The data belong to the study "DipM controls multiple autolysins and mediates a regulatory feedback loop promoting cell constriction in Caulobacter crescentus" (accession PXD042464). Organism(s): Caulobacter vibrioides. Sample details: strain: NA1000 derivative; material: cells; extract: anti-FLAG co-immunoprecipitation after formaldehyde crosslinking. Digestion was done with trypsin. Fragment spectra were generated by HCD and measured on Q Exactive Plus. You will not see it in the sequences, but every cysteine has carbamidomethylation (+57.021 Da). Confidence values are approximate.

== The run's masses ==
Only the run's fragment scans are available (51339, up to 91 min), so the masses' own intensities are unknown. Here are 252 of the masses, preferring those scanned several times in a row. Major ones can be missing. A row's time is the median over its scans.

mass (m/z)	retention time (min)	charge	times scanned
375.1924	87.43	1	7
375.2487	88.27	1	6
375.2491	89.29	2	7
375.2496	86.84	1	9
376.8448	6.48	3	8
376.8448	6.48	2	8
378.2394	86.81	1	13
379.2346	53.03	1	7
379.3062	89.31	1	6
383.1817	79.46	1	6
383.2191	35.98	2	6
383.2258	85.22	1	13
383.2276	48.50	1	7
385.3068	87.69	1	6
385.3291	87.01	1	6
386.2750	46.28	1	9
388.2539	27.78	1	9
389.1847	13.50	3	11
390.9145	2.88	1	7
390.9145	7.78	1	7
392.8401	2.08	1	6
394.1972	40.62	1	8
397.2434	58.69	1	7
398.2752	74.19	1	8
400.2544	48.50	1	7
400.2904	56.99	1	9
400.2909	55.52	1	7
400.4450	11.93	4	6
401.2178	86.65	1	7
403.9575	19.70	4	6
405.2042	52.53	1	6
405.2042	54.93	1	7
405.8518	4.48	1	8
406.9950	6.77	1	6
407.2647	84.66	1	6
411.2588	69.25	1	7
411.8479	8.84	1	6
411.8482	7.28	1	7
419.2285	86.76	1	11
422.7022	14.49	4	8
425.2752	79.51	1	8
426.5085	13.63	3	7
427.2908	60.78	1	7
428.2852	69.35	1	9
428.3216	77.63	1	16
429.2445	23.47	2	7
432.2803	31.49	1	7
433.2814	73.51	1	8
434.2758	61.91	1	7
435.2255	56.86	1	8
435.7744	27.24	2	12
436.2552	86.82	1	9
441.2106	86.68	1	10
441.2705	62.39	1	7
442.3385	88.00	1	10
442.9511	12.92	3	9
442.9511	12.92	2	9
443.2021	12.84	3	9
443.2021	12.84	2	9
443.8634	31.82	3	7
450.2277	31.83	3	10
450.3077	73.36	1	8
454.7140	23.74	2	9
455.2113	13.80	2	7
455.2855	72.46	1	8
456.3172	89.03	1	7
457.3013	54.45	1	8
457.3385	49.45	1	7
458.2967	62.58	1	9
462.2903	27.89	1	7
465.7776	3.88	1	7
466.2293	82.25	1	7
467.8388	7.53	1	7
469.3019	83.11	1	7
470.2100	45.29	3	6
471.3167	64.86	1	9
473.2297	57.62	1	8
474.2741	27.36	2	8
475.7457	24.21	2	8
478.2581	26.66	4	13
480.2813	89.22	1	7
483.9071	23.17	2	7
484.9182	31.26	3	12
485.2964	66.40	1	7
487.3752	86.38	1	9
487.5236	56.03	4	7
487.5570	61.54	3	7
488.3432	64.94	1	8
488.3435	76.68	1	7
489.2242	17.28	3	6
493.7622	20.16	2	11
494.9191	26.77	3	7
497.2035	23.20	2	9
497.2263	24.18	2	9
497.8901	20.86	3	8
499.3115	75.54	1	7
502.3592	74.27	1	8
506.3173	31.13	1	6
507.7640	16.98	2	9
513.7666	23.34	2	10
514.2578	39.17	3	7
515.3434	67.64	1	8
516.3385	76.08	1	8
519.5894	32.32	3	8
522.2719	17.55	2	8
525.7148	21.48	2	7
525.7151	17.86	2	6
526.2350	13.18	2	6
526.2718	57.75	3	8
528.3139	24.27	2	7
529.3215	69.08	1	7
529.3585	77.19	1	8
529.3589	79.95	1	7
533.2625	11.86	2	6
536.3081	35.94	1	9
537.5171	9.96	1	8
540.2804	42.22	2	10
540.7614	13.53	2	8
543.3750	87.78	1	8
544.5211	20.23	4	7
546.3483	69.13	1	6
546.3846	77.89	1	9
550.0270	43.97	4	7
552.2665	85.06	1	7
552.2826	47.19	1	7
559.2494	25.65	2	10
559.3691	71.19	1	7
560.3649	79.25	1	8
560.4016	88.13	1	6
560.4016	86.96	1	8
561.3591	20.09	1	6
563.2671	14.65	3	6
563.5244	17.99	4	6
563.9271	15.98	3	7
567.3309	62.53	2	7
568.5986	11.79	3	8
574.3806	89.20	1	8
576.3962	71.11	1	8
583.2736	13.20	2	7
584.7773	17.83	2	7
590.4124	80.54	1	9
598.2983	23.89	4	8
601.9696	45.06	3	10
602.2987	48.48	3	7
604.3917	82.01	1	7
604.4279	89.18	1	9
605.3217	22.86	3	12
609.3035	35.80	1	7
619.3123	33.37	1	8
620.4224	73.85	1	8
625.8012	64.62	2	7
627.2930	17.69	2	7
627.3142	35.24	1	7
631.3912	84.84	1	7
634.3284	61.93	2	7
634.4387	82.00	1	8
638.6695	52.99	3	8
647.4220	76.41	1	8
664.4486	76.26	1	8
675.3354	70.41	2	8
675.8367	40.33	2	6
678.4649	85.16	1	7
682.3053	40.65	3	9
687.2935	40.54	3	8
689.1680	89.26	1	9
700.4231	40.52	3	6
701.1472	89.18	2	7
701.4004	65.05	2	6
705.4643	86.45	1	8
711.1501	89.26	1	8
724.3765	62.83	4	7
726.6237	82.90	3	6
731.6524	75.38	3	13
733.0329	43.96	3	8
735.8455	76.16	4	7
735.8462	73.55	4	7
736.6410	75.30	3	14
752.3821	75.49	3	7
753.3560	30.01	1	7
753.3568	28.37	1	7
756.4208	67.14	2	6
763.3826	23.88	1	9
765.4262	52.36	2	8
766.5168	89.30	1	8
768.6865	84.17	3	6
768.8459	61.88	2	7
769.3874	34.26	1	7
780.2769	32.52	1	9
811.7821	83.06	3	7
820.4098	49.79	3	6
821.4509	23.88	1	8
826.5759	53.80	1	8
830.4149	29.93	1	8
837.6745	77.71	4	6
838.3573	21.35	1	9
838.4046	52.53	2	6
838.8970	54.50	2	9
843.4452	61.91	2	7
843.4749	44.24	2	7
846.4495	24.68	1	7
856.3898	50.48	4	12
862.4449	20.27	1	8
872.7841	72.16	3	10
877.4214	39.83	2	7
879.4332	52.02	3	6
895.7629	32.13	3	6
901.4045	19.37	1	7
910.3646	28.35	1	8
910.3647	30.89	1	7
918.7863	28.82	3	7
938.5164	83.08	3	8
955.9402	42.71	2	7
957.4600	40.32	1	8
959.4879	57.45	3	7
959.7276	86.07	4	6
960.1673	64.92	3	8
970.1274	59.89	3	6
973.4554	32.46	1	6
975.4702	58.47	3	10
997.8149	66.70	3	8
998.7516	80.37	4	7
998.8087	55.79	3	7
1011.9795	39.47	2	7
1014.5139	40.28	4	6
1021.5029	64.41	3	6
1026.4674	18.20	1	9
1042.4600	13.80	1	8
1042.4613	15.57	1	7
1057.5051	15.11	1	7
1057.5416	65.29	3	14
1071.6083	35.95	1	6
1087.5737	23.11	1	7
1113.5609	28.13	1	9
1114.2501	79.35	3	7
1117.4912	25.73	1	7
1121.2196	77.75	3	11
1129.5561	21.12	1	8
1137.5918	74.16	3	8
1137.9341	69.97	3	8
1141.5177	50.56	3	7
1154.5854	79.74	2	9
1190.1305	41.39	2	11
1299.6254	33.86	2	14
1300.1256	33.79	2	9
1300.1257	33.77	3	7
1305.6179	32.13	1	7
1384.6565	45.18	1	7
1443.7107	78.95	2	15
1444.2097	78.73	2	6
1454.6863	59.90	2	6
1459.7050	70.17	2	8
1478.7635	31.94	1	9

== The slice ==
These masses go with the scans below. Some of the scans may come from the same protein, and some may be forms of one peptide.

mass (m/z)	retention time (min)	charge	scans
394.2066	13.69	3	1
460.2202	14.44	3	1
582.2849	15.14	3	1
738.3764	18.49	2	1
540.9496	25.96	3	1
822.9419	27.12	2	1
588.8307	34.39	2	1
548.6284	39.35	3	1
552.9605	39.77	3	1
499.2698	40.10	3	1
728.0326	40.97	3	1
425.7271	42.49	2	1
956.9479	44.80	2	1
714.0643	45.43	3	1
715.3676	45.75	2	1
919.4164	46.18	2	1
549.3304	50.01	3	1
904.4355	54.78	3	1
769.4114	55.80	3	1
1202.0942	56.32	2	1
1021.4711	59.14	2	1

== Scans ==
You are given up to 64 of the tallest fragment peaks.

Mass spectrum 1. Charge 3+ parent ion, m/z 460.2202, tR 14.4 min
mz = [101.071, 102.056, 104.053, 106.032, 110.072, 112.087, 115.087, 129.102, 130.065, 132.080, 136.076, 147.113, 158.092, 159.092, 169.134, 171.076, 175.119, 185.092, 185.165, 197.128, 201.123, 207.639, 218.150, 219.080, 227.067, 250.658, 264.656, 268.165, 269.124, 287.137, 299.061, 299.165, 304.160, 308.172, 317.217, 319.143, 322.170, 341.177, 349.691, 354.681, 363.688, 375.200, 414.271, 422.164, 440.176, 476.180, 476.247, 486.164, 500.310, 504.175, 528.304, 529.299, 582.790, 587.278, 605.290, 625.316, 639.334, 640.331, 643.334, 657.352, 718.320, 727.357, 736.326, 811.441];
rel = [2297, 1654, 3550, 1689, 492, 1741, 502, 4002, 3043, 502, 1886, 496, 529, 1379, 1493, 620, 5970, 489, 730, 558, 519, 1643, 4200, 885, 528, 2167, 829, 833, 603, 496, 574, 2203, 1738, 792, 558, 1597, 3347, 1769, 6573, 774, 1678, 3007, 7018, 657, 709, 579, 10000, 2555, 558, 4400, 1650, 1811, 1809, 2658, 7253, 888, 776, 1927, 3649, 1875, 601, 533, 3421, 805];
Candidate sequences:
#1 RKGWDMETAER, 0.90
Identified fragments: 175.119 -> y1, 304.160 -> y2, 375.200 -> y3, 476.247 -> y4, 605.290 -> y5, 736.326 -> y6, 528.304 -> b4, 264.656 -> b4++, 643.334 -> b5, 322.170 -> b5++, 158.092 -> y1-NH3, 287.137 -> y2-NH3, 587.278 -> y5-H2O, 718.320 -> y6-H2O, 625.316 -> b5-H2O, 500.310 -> a4, 102.056 -> imm(E), 104.053 -> imm(M), 112.087 -> imm(R-NH3), 159.092 -> imm(W)

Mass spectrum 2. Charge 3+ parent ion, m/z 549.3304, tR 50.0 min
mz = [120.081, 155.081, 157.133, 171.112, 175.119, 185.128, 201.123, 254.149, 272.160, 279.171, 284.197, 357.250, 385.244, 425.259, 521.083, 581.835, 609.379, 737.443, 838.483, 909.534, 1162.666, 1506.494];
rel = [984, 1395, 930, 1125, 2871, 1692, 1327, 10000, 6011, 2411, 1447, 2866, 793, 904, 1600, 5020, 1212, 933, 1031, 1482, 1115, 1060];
Candidate sequences:
#1 LGLVTPGVATQLALHR, 0.99
Identified fragments: 175.119 -> y1, 425.259 -> y3, 609.379 -> y5, 838.483 -> y7, 1162.666 -> y11, 581.835 -> y11++, 171.112 -> b2, 284.197 -> b3, 737.443 -> b8, 909.534 -> b10, 254.149 -> int PGV, 272.160 -> int VAT

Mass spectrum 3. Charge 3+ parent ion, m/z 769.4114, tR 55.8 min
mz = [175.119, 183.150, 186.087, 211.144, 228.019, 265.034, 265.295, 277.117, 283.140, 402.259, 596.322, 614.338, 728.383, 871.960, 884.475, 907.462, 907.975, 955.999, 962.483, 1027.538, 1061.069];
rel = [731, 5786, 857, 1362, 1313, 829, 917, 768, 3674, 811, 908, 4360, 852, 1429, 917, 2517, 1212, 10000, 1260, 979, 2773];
Candidate sequences:
#1 NAPIPASSLSILDAAGVDPDRAR, 0.90
Identified fragments: 175.119 -> y1, 402.259 -> y3, 614.338 -> y5, 1027.538 -> y10, 728.383 -> y14++, 871.960 -> y17++, 907.462 -> y18++, 955.999 -> y19++, 1061.069 -> y21++, 186.087 -> b2, 283.140 -> b3, 596.322 -> y5-H2O, 183.150 -> int PI-CO, 211.144 -> int PI

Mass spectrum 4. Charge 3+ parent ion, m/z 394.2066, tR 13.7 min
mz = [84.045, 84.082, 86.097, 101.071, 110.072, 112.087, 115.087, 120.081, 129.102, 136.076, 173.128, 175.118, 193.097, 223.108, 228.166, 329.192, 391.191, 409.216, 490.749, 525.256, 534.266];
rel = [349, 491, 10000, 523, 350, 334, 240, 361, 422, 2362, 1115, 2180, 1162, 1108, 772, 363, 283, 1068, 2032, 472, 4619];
Candidate sequences:
#1 ISYGGRGDISR, 0.90
Identified fragments: 175.118 -> y1, 409.216 -> y8++, 490.749 -> y9++, 534.266 -> y10++, 525.256 -> y10-H2O++, 173.128 -> a2, 86.097 -> imm(L/I), 112.087 -> imm(R-NH3), 136.076 -> imm(Y)

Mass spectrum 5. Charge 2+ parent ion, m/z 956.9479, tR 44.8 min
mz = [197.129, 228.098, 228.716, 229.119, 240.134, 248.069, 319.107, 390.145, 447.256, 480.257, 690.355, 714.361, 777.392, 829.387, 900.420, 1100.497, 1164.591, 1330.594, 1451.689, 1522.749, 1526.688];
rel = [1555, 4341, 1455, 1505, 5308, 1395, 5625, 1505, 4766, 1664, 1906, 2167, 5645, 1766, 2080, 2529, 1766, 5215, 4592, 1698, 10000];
Candidate sequences:
#1 GTVEPVTEAEADAYFASR, 0.90
Identified fragments: 480.257 -> y4, 714.361 -> y6, 829.387 -> y7, 900.420 -> y8, 1100.497 -> y10, 1330.594 -> y12, 1526.688 -> y14, 240.134 -> b3-H2O, 197.129 -> int PV, 229.119 -> int VE

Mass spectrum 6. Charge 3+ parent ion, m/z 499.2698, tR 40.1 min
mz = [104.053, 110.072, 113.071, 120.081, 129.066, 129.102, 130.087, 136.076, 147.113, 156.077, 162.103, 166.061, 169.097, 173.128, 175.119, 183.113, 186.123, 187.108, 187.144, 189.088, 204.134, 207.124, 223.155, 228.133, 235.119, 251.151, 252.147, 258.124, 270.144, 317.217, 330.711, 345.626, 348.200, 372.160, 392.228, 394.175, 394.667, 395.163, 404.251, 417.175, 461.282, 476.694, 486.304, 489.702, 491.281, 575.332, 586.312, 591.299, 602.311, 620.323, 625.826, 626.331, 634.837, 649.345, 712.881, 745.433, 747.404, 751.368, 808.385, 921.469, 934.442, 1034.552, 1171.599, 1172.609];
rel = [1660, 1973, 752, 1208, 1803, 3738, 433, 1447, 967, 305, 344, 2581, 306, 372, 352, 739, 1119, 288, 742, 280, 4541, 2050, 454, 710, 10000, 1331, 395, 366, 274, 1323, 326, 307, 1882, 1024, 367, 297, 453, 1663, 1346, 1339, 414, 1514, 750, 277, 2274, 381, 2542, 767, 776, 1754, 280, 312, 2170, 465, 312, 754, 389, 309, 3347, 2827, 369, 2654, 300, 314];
Candidate sequences:
#1 AGVPHLLGMESSLGK, 0.99
Identified fragments: 147.113 -> y1, 204.134 -> y2, 317.217 -> y3, 404.251 -> y4, 491.281 -> y5, 620.323 -> y6, 751.368 -> y7, 808.385 -> y8, 921.469 -> y9, 1034.552 -> y10, 586.312 -> y11++, 634.837 -> y12++, 712.881 -> y14++, 129.066 -> b2, 228.133 -> b3, 575.332 -> b6, 745.433 -> b8, 129.102 -> y1-H2O, 130.087 -> y1-NH3, 186.123 -> y2-H2O, 187.108 -> y2-NH3, 602.311 -> y6-H2O, 625.826 -> y12-H2O++, 207.124 -> int PH-CO, 223.155 -> int HL-CO, 235.119 -> int PH, 251.151 -> int HL, 348.200 -> int PHL, 649.345 -> int PHLLGM, 104.053 -> imm(M), 110.072 -> imm(H), 626.331 -> y12-H2O++ iso1

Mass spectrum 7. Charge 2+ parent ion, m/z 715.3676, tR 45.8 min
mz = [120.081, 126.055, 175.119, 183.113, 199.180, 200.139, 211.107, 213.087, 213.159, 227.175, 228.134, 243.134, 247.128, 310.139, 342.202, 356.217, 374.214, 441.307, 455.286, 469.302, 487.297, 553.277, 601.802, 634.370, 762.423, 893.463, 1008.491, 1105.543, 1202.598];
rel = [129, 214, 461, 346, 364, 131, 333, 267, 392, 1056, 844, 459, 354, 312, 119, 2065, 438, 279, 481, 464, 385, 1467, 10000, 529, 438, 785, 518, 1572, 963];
Candidate sequences:
#1 LNPPDMQFIGAAR, 0.99
Identified fragments: 175.119 -> y1, 374.214 -> y4, 487.297 -> y5, 634.370 -> y6, 762.423 -> y7, 893.463 -> y8, 1008.491 -> y9, 1105.543 -> y10, 553.277 -> y10++, 1202.598 -> y11, 601.802 -> y11++, 228.134 -> b2, 211.107 -> b2-NH3, 200.139 -> a2, 213.087 -> int PD, 310.139 -> int PPD, 120.081 -> imm(F)

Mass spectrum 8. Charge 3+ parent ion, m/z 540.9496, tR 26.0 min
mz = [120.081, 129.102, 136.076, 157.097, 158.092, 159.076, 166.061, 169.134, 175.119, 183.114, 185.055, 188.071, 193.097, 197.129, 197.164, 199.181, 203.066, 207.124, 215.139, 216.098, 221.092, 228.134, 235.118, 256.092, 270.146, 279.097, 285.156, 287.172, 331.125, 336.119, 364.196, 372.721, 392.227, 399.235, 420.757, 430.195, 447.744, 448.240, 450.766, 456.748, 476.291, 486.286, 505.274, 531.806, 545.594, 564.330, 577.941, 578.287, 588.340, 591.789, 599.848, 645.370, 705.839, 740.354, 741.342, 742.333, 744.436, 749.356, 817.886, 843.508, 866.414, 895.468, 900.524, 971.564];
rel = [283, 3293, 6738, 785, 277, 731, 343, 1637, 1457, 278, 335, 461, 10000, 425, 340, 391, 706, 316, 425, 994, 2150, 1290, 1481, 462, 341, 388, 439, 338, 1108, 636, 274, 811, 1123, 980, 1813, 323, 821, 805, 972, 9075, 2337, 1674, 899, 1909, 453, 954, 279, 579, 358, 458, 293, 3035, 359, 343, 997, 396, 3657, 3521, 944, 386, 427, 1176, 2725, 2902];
Candidate sequences:
#1 GYDSAGVAGVVGGKVER, 0.99
Identified fragments: 175.119 -> y1, 588.340 -> y5, 645.370 -> y6, 744.436 -> y7, 372.721 -> y7++, 843.508 -> y8, 900.524 -> y9, 450.766 -> y9++, 971.564 -> y10, 486.286 -> y10++, 564.330 -> y12++, 599.848 -> y13++, 221.092 -> b2, 336.119 -> b3, 158.092 -> y1-NH3, 193.097 -> a2, 129.102 -> int GV-CO, 157.097 -> int GV, 159.076 -> int SA, 185.055 -> int DS-H2O, 203.066 -> int DS, 216.098 -> int SAG, 228.134 -> int AGV, 279.097 -> int YD, 285.156 -> int GVAG, 331.125 -> int DSAG, 136.076 -> imm(Y)

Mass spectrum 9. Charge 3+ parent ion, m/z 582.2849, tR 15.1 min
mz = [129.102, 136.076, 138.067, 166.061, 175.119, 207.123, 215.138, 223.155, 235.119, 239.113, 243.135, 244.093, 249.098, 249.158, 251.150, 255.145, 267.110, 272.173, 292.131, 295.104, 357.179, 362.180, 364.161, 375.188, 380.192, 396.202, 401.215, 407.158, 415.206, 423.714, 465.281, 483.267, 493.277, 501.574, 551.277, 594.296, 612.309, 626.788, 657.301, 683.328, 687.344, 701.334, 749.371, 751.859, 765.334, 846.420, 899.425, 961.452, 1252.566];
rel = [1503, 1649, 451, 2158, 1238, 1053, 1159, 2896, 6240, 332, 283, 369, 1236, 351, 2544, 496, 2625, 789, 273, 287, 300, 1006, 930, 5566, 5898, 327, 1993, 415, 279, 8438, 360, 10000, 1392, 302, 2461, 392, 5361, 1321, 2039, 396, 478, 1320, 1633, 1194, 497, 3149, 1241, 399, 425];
Candidate sequences:
#1 IEHIYQDPHEPNPR, 0.99
Identified fragments: 175.119 -> y1, 272.173 -> y2, 483.267 -> y4, 612.309 -> y5, 749.371 -> y6, 375.188 -> y6++, 846.420 -> y7, 423.714 -> y7++, 961.452 -> y8, 1252.566 -> y10, 626.788 -> y10++, 683.328 -> y11++, 751.859 -> y12++, 501.574 -> y12+++, 243.135 -> b2, 380.192 -> b3, 493.277 -> b4, 899.425 -> b7, 255.145 -> y2-NH3, 594.296 -> y5-H2O, 415.206 -> y7-NH3++, 362.180 -> b3-H2O, 215.138 -> a2, 465.281 -> a4, 207.123 -> int PH-CO, 223.155 -> int HI-CO, 235.119 -> int PH, 239.113 -> int EH-CO, 244.093 -> int QD, 249.098 -> int EH-H2O, 251.150 -> int HI, 267.110 -> int EH, 292.131 -> int YQ, 364.161 -> int PHE, 407.158 -> int YQD, 136.076 -> imm(Y)

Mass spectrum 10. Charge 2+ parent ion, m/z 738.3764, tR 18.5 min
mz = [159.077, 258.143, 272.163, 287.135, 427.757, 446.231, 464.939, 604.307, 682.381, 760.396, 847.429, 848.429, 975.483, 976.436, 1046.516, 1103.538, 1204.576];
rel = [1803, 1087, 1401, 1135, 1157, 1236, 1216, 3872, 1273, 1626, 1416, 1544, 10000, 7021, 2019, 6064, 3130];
Candidate sequences:
#1 TGLTGAGASGVSASPSR, 0.99
Identified fragments: 446.231 -> y4, 604.307 -> y6, 760.396 -> y8, 847.429 -> y9, 975.483 -> y11, 1046.516 -> y12, 1103.538 -> y13, 1204.576 -> y14, 159.077 -> b2, 272.163 -> b3, 258.143 -> int VSA, 287.135 -> int TGAG, 848.429 -> y9 iso1

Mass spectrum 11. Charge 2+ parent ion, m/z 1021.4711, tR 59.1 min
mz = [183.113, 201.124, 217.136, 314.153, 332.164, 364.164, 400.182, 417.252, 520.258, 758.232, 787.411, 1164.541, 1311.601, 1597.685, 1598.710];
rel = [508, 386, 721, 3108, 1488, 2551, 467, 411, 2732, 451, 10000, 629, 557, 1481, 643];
Candidate sequences:
#1 VTMIGNDFDFDPGIGVCGK, 0.90
Identified fragments: 364.164 -> y3, 520.258 -> y5, 787.411 -> y8, 1164.541 -> y11, 1311.601 -> y12, 1597.685 -> y15, 201.124 -> b2, 332.164 -> b3, 183.113 -> b2-H2O, 314.153 -> b3-H2O, 400.182 -> int IGND

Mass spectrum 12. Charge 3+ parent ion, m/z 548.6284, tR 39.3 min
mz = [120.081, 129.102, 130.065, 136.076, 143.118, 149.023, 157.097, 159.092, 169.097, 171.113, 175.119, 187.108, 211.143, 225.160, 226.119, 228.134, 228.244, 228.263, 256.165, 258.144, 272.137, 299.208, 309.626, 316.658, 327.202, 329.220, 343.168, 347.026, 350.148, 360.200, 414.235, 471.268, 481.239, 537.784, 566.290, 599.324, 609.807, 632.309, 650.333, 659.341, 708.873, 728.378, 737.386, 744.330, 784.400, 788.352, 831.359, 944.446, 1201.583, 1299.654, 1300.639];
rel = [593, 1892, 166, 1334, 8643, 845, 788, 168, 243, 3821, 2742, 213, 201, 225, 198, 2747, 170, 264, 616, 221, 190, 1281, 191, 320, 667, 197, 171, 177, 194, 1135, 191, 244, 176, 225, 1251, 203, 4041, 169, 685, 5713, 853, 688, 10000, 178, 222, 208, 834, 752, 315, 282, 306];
Candidate sequences:
#1 AVGVVSGLLSEGERDR, 0.99
Identified fragments: 175.119 -> y1, 632.309 -> y5, 316.658 -> y5++, 481.239 -> y8++, 537.784 -> y9++, 566.290 -> y10++, 609.807 -> y11++, 659.341 -> y12++, 708.873 -> y13++, 737.386 -> y14++, 171.113 -> b2, 228.134 -> b3, 327.202 -> b4, 272.137 -> y2-H2O, 744.330 -> y6-NH3, 831.359 -> y7-NH3, 944.446 -> y8-NH3, 1201.583 -> y11-NH3, 1299.654 -> y12-H2O, 1300.639 -> y12-NH3, 650.333 -> y12-H2O++, 728.378 -> y14-H2O++, 143.118 -> a2, 299.208 -> a4, 129.102 -> int VG-CO, 157.097 -> int VG, 169.097 -> int VS-H2O, 187.108 -> int VS, 256.165 -> int VGV, 258.144 -> int SGL

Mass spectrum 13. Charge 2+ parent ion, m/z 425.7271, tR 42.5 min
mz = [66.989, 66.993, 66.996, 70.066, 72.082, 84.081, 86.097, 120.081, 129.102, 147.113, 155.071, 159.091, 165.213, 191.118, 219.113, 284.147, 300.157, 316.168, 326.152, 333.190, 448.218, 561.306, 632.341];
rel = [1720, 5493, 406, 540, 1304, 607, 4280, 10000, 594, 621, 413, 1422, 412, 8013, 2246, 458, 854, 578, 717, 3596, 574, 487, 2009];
Candidate sequences:
#1 AFAIDWK, 0.99
Identified fragments: 147.113 -> y1, 333.190 -> y2, 448.218 -> y3, 561.306 -> y4, 632.341 -> y5, 219.113 -> b2, 129.102 -> y1-H2O, 316.168 -> y2-NH3, 191.118 -> a2, 300.157 -> int AID, 84.081 -> imm(K-NH3), 86.097 -> imm(L/I), 120.081 -> imm(F), 159.091 -> imm(W)

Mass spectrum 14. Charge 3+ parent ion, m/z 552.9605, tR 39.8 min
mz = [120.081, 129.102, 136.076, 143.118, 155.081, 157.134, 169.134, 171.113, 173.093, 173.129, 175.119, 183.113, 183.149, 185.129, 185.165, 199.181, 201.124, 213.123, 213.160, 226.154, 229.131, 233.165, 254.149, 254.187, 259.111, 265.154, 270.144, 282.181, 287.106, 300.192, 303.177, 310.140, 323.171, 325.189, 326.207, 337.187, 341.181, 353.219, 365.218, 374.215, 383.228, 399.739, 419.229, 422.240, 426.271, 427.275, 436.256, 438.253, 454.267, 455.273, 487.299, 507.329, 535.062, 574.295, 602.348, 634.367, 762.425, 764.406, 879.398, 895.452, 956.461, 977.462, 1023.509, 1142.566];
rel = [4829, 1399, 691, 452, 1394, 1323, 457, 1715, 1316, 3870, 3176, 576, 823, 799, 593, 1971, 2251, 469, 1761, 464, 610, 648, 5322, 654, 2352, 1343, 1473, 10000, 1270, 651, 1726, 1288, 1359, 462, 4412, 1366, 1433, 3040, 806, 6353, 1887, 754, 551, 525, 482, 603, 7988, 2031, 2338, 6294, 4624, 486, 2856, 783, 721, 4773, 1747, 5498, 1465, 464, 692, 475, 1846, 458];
Compared with scan 7, the neutral mass is about 227.14 Da heavier. Shared peaks include that scan's y1, y4, y5, y6 and y7. Moved by the same mass: scan 7's b2 to 455.273 (b4 here).
Candidate sequences:
#1 ARLNPPDMQFIGAAR, 0.99
Identified fragments: 175.119 -> y1, 374.215 -> y4, 487.299 -> y5, 634.367 -> y6, 762.425 -> y7, 455.273 -> b4, 325.189 -> b6++, 764.406 -> b7, 895.452 -> b8, 1023.509 -> b9, 229.131 -> y2-NH3, 427.275 -> a4, 310.140 -> int PPD, 422.240 -> int LNPP, 120.081 -> imm(F)

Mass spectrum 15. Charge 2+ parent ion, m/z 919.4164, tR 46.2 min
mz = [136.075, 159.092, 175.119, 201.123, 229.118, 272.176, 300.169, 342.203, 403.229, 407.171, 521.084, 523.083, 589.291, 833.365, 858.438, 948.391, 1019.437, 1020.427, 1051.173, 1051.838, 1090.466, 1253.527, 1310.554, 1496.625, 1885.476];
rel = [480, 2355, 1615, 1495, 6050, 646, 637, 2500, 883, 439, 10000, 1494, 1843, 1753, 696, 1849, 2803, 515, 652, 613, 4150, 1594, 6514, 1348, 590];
Candidate sequences:
#1 VELWGYAADEDADVER, 0.99
Identified fragments: 175.119 -> y1, 403.229 -> y3, 589.291 -> y5, 833.365 -> y7, 948.391 -> y8, 1019.437 -> y9, 1090.466 -> y10, 1253.527 -> y11, 1310.554 -> y12, 1496.625 -> y13, 229.118 -> b2, 342.203 -> b3, 201.123 -> a2, 272.176 -> int LW-CO, 300.169 -> int LW, 407.171 -> int WGY, 136.075 -> imm(Y), 159.092 -> imm(W)

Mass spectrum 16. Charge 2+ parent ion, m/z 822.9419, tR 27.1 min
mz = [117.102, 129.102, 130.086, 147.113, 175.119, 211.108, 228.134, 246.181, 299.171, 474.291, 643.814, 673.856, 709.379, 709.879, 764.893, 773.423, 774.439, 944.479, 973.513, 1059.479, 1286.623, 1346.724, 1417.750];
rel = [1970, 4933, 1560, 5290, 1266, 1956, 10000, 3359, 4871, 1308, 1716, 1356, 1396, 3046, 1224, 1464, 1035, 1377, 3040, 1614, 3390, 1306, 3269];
Candidate sequences:
#1 VQASGTKAEAVEDLVK, 0.99
Identified fragments: 147.113 -> y1, 246.181 -> y2, 474.291 -> y4, 973.513 -> y9, 1346.724 -> y13, 673.856 -> y13++, 1417.750 -> y14, 709.379 -> y14++, 228.134 -> b2, 299.171 -> b3, 1286.623 -> b13, 643.814 -> b13++, 129.102 -> y1-H2O, 130.086 -> y1-NH3, 764.893 -> y15-NH3++, 211.108 -> b2-NH3

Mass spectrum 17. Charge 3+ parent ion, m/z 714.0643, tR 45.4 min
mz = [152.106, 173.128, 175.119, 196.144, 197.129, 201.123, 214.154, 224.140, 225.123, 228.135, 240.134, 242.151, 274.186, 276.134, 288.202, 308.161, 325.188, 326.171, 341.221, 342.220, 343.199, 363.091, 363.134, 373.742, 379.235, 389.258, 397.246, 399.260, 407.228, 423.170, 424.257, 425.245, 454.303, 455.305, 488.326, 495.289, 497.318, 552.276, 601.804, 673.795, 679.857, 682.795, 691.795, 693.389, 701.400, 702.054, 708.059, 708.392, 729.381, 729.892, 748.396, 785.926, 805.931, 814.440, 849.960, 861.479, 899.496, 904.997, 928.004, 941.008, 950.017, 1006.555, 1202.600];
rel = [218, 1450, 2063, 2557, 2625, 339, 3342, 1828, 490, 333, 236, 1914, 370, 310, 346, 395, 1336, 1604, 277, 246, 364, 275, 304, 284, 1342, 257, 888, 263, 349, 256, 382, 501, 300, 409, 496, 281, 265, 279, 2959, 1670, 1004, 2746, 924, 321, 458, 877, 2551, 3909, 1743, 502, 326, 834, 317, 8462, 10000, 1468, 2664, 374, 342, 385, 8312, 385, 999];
Candidate sequences:
#1 QLTVAGIVRPEDISSANTIR, 0.99
Identified fragments: 175.119 -> y1, 288.202 -> y2, 748.396 -> y7, 861.479 -> y8, 1202.600 -> y11, 601.804 -> y11++, 679.857 -> y12++, 729.381 -> y13++, 785.926 -> y14++, 814.440 -> y15++, 849.960 -> y16++, 899.496 -> y17++, 950.017 -> y18++, 1006.555 -> y19++, 242.151 -> b2, 343.199 -> b3, 805.931 -> y15-NH3++, 941.008 -> y18-H2O++, 224.140 -> b2-H2O, 225.123 -> b2-NH3, 325.188 -> b3-H2O, 326.171 -> b3-NH3, 424.257 -> b4-H2O, 425.245 -> b4-NH3, 495.289 -> b5-H2O, 214.154 -> a2, 708.059 -> precursor-H2O+++, 708.392 -> precursor-NH3+++, 173.128 -> int TV-CO, 201.123 -> int TV, 228.135 -> int VAG, 341.221 -> int VAGI

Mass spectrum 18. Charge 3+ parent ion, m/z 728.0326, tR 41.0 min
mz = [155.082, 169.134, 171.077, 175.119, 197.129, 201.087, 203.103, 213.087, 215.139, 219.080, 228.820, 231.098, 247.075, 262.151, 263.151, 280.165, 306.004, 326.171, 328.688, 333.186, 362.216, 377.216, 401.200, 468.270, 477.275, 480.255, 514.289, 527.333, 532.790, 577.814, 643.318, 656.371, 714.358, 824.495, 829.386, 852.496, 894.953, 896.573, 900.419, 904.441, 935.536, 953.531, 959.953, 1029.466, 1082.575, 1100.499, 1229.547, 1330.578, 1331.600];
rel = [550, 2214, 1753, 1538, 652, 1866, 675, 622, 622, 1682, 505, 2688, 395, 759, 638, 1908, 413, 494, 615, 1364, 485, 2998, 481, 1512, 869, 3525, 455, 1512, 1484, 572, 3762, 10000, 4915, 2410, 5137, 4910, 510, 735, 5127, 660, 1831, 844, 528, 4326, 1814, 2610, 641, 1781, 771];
Relative to scan 5, this peptide measures about 269.19 Da heavier. Recurring here: scan 5's y4, y6, y7, y8, y10 and y12.
Candidate sequences:
#1 IRGTVEPVTEAEADAYFASR, 0.99
Identified fragments: 175.119 -> y1, 262.151 -> y2, 333.186 -> y3, 480.255 -> y4, 643.318 -> y5, 714.358 -> y6, 829.386 -> y7, 900.419 -> y8, 1029.466 -> y9, 1100.499 -> y10, 1229.547 -> y11, 1330.578 -> y12, 527.333 -> b5, 656.371 -> b6, 328.688 -> b6++, 377.216 -> b7++, 852.496 -> b8, 953.531 -> b9, 477.275 -> b9++, 1082.575 -> b10, 935.536 -> b9-H2O, 468.270 -> b9-H2O++, 532.790 -> b10-H2O++, 824.495 -> a8, 169.134 -> int PV-CO, 197.129 -> int PV, 201.087 -> int EA, 203.103 -> int TE-CO, 213.087 -> int TE-H2O, 231.098 -> int TE, 326.171 -> int VEP, 401.200 -> int VTEA

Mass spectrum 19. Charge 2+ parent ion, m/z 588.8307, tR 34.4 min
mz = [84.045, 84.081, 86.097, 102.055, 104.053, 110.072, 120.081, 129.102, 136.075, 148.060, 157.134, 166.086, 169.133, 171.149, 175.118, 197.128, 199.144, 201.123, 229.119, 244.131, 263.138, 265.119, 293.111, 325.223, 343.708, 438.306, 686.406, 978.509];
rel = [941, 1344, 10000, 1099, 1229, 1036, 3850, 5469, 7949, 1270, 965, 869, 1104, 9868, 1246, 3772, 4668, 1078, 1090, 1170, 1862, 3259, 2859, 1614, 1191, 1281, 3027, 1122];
Candidate sequences: no reliable match

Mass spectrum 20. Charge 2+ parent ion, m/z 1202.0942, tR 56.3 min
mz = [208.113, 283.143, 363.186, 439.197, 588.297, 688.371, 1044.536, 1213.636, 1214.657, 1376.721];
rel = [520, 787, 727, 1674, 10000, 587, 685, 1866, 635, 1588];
Candidate sequences:
#1 FYQASTSELYGLVQEVPQSEK, 0.90
Identified fragments: 363.186 -> y3, 588.297 -> y5, 1213.636 -> y11, 439.197 -> b3, 283.143 -> a2

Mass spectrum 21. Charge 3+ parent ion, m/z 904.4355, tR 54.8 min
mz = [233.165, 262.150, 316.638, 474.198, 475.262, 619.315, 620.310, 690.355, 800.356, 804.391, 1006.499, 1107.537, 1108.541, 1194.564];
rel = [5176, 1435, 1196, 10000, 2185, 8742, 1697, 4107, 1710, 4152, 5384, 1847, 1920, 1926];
Candidate sequences:
#1 FLPGGFDPASALETNSTTTNAGSGGVSR, 0.90
Identified fragments: 262.150 -> y2, 475.262 -> y5, 690.355 -> y8, 804.391 -> y9, 1006.499 -> y11, 1107.537 -> y12, 1194.564 -> y13, 619.315 -> b6, 233.165 -> a2, 474.198 -> int PGGFD, 1108.541 -> y12 iso1

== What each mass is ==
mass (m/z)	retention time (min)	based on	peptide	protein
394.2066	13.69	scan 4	ISYGGRGDISR	flgH
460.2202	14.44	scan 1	RKGWDMETAER	Methionine synthase (A0A0H3CA50)
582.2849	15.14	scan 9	IEHIYQDPHEPNPR	gmd
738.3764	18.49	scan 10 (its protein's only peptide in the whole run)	TGLTGAGASGVSASPSR	flaEY (rests on one peptide)
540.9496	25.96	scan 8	GYDSAGVAGVVGGKVER	glmS
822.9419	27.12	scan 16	VQASGTKAEAVEDLVK	Conserved hypothetical secreted protein (A0A0H3CD68)
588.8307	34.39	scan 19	unknown	-
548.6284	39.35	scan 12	AVGVVSGLLSEGERDR	Methionine synthase (A0A0H3CA50)
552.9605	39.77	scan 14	ARLNPPDMQFIGAAR	Conserved hypothetical secreted protein (A0A0H3CD68)
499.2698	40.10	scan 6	AGVPHLLGMESSLGK	flgH
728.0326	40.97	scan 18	IRGTVEPVTEAEADAYFASR	pdxH
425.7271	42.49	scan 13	AFAIDWK	Methionine synthase (A0A0H3CA50)
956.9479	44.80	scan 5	GTVEPVTEAEADAYFASR	pdxH
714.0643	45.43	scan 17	QLTVAGIVRPEDISSANTIR	flgH
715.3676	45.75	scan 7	LNPPDMQFIGAAR	Conserved hypothetical secreted protein (A0A0H3CD68)
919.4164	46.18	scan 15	VELWGYAADEDADVER	Methionine synthase (A0A0H3CA50)
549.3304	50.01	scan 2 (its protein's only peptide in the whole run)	LGLVTPGVATQLALHR	ABC transporter permease (A0A0H3C9T8) (rests on one peptide)
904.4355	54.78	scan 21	FLPGGFDPASALETNSTTTNAGSGGVSR	flgH
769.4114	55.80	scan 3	NAPIPASSLSILDAAGVDPDRAR	Zn-dependent protease TldD (A0A0H3CDI5)
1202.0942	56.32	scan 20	FYQASTSELYGLVQEVPQSEK	gmd
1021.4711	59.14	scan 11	VTMIGNDFDFDPGIGVCGK	Zn-dependent protease TldD (A0A0H3CDI5)

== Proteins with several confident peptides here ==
- Scans 1, 12, 13 and 15: 4 peptides of Methionine synthase (CCNA_02221, A0A0H3CA50). These scans cover residues 522-537, 572-578, 773-788 and 870-880 of its 899 residues.
- Scans 3 and 11: 2 peptides of Zn-dependent protease TldD (CCNA_03522, A0A0H3CDI5). These scans cover residues 2-24 and 434-452 of its 478 residues.
- Scans 4, 6, 17 and 21: 4 peptides of Flagellar L-ring protein (flgH, P22606). These scans cover residues 110-152, 189-208 and 217-227 of its 244 residues.
- Scans 5 and 18: 2 peptides of Pyridoxine/pyridoxamine 5'-phosphate oxidase (pdxH, B8H292). These scans cover residues 118-137 of its 222 residues.
- Scans 7, 14 and 16: 3 peptides of Conserved hypothetical secreted protein (CCNA_03780, A0A0H3CD68). These scans cover residues 113-128 and 133-147 of its 244 residues.
- Scans 9 and 20: 2 peptides of GDP-mannose 4,6-dehydratase (gmd, A0A0H3C5Y5). These scans cover residues 49-62 and 133-153 of its 358 residues.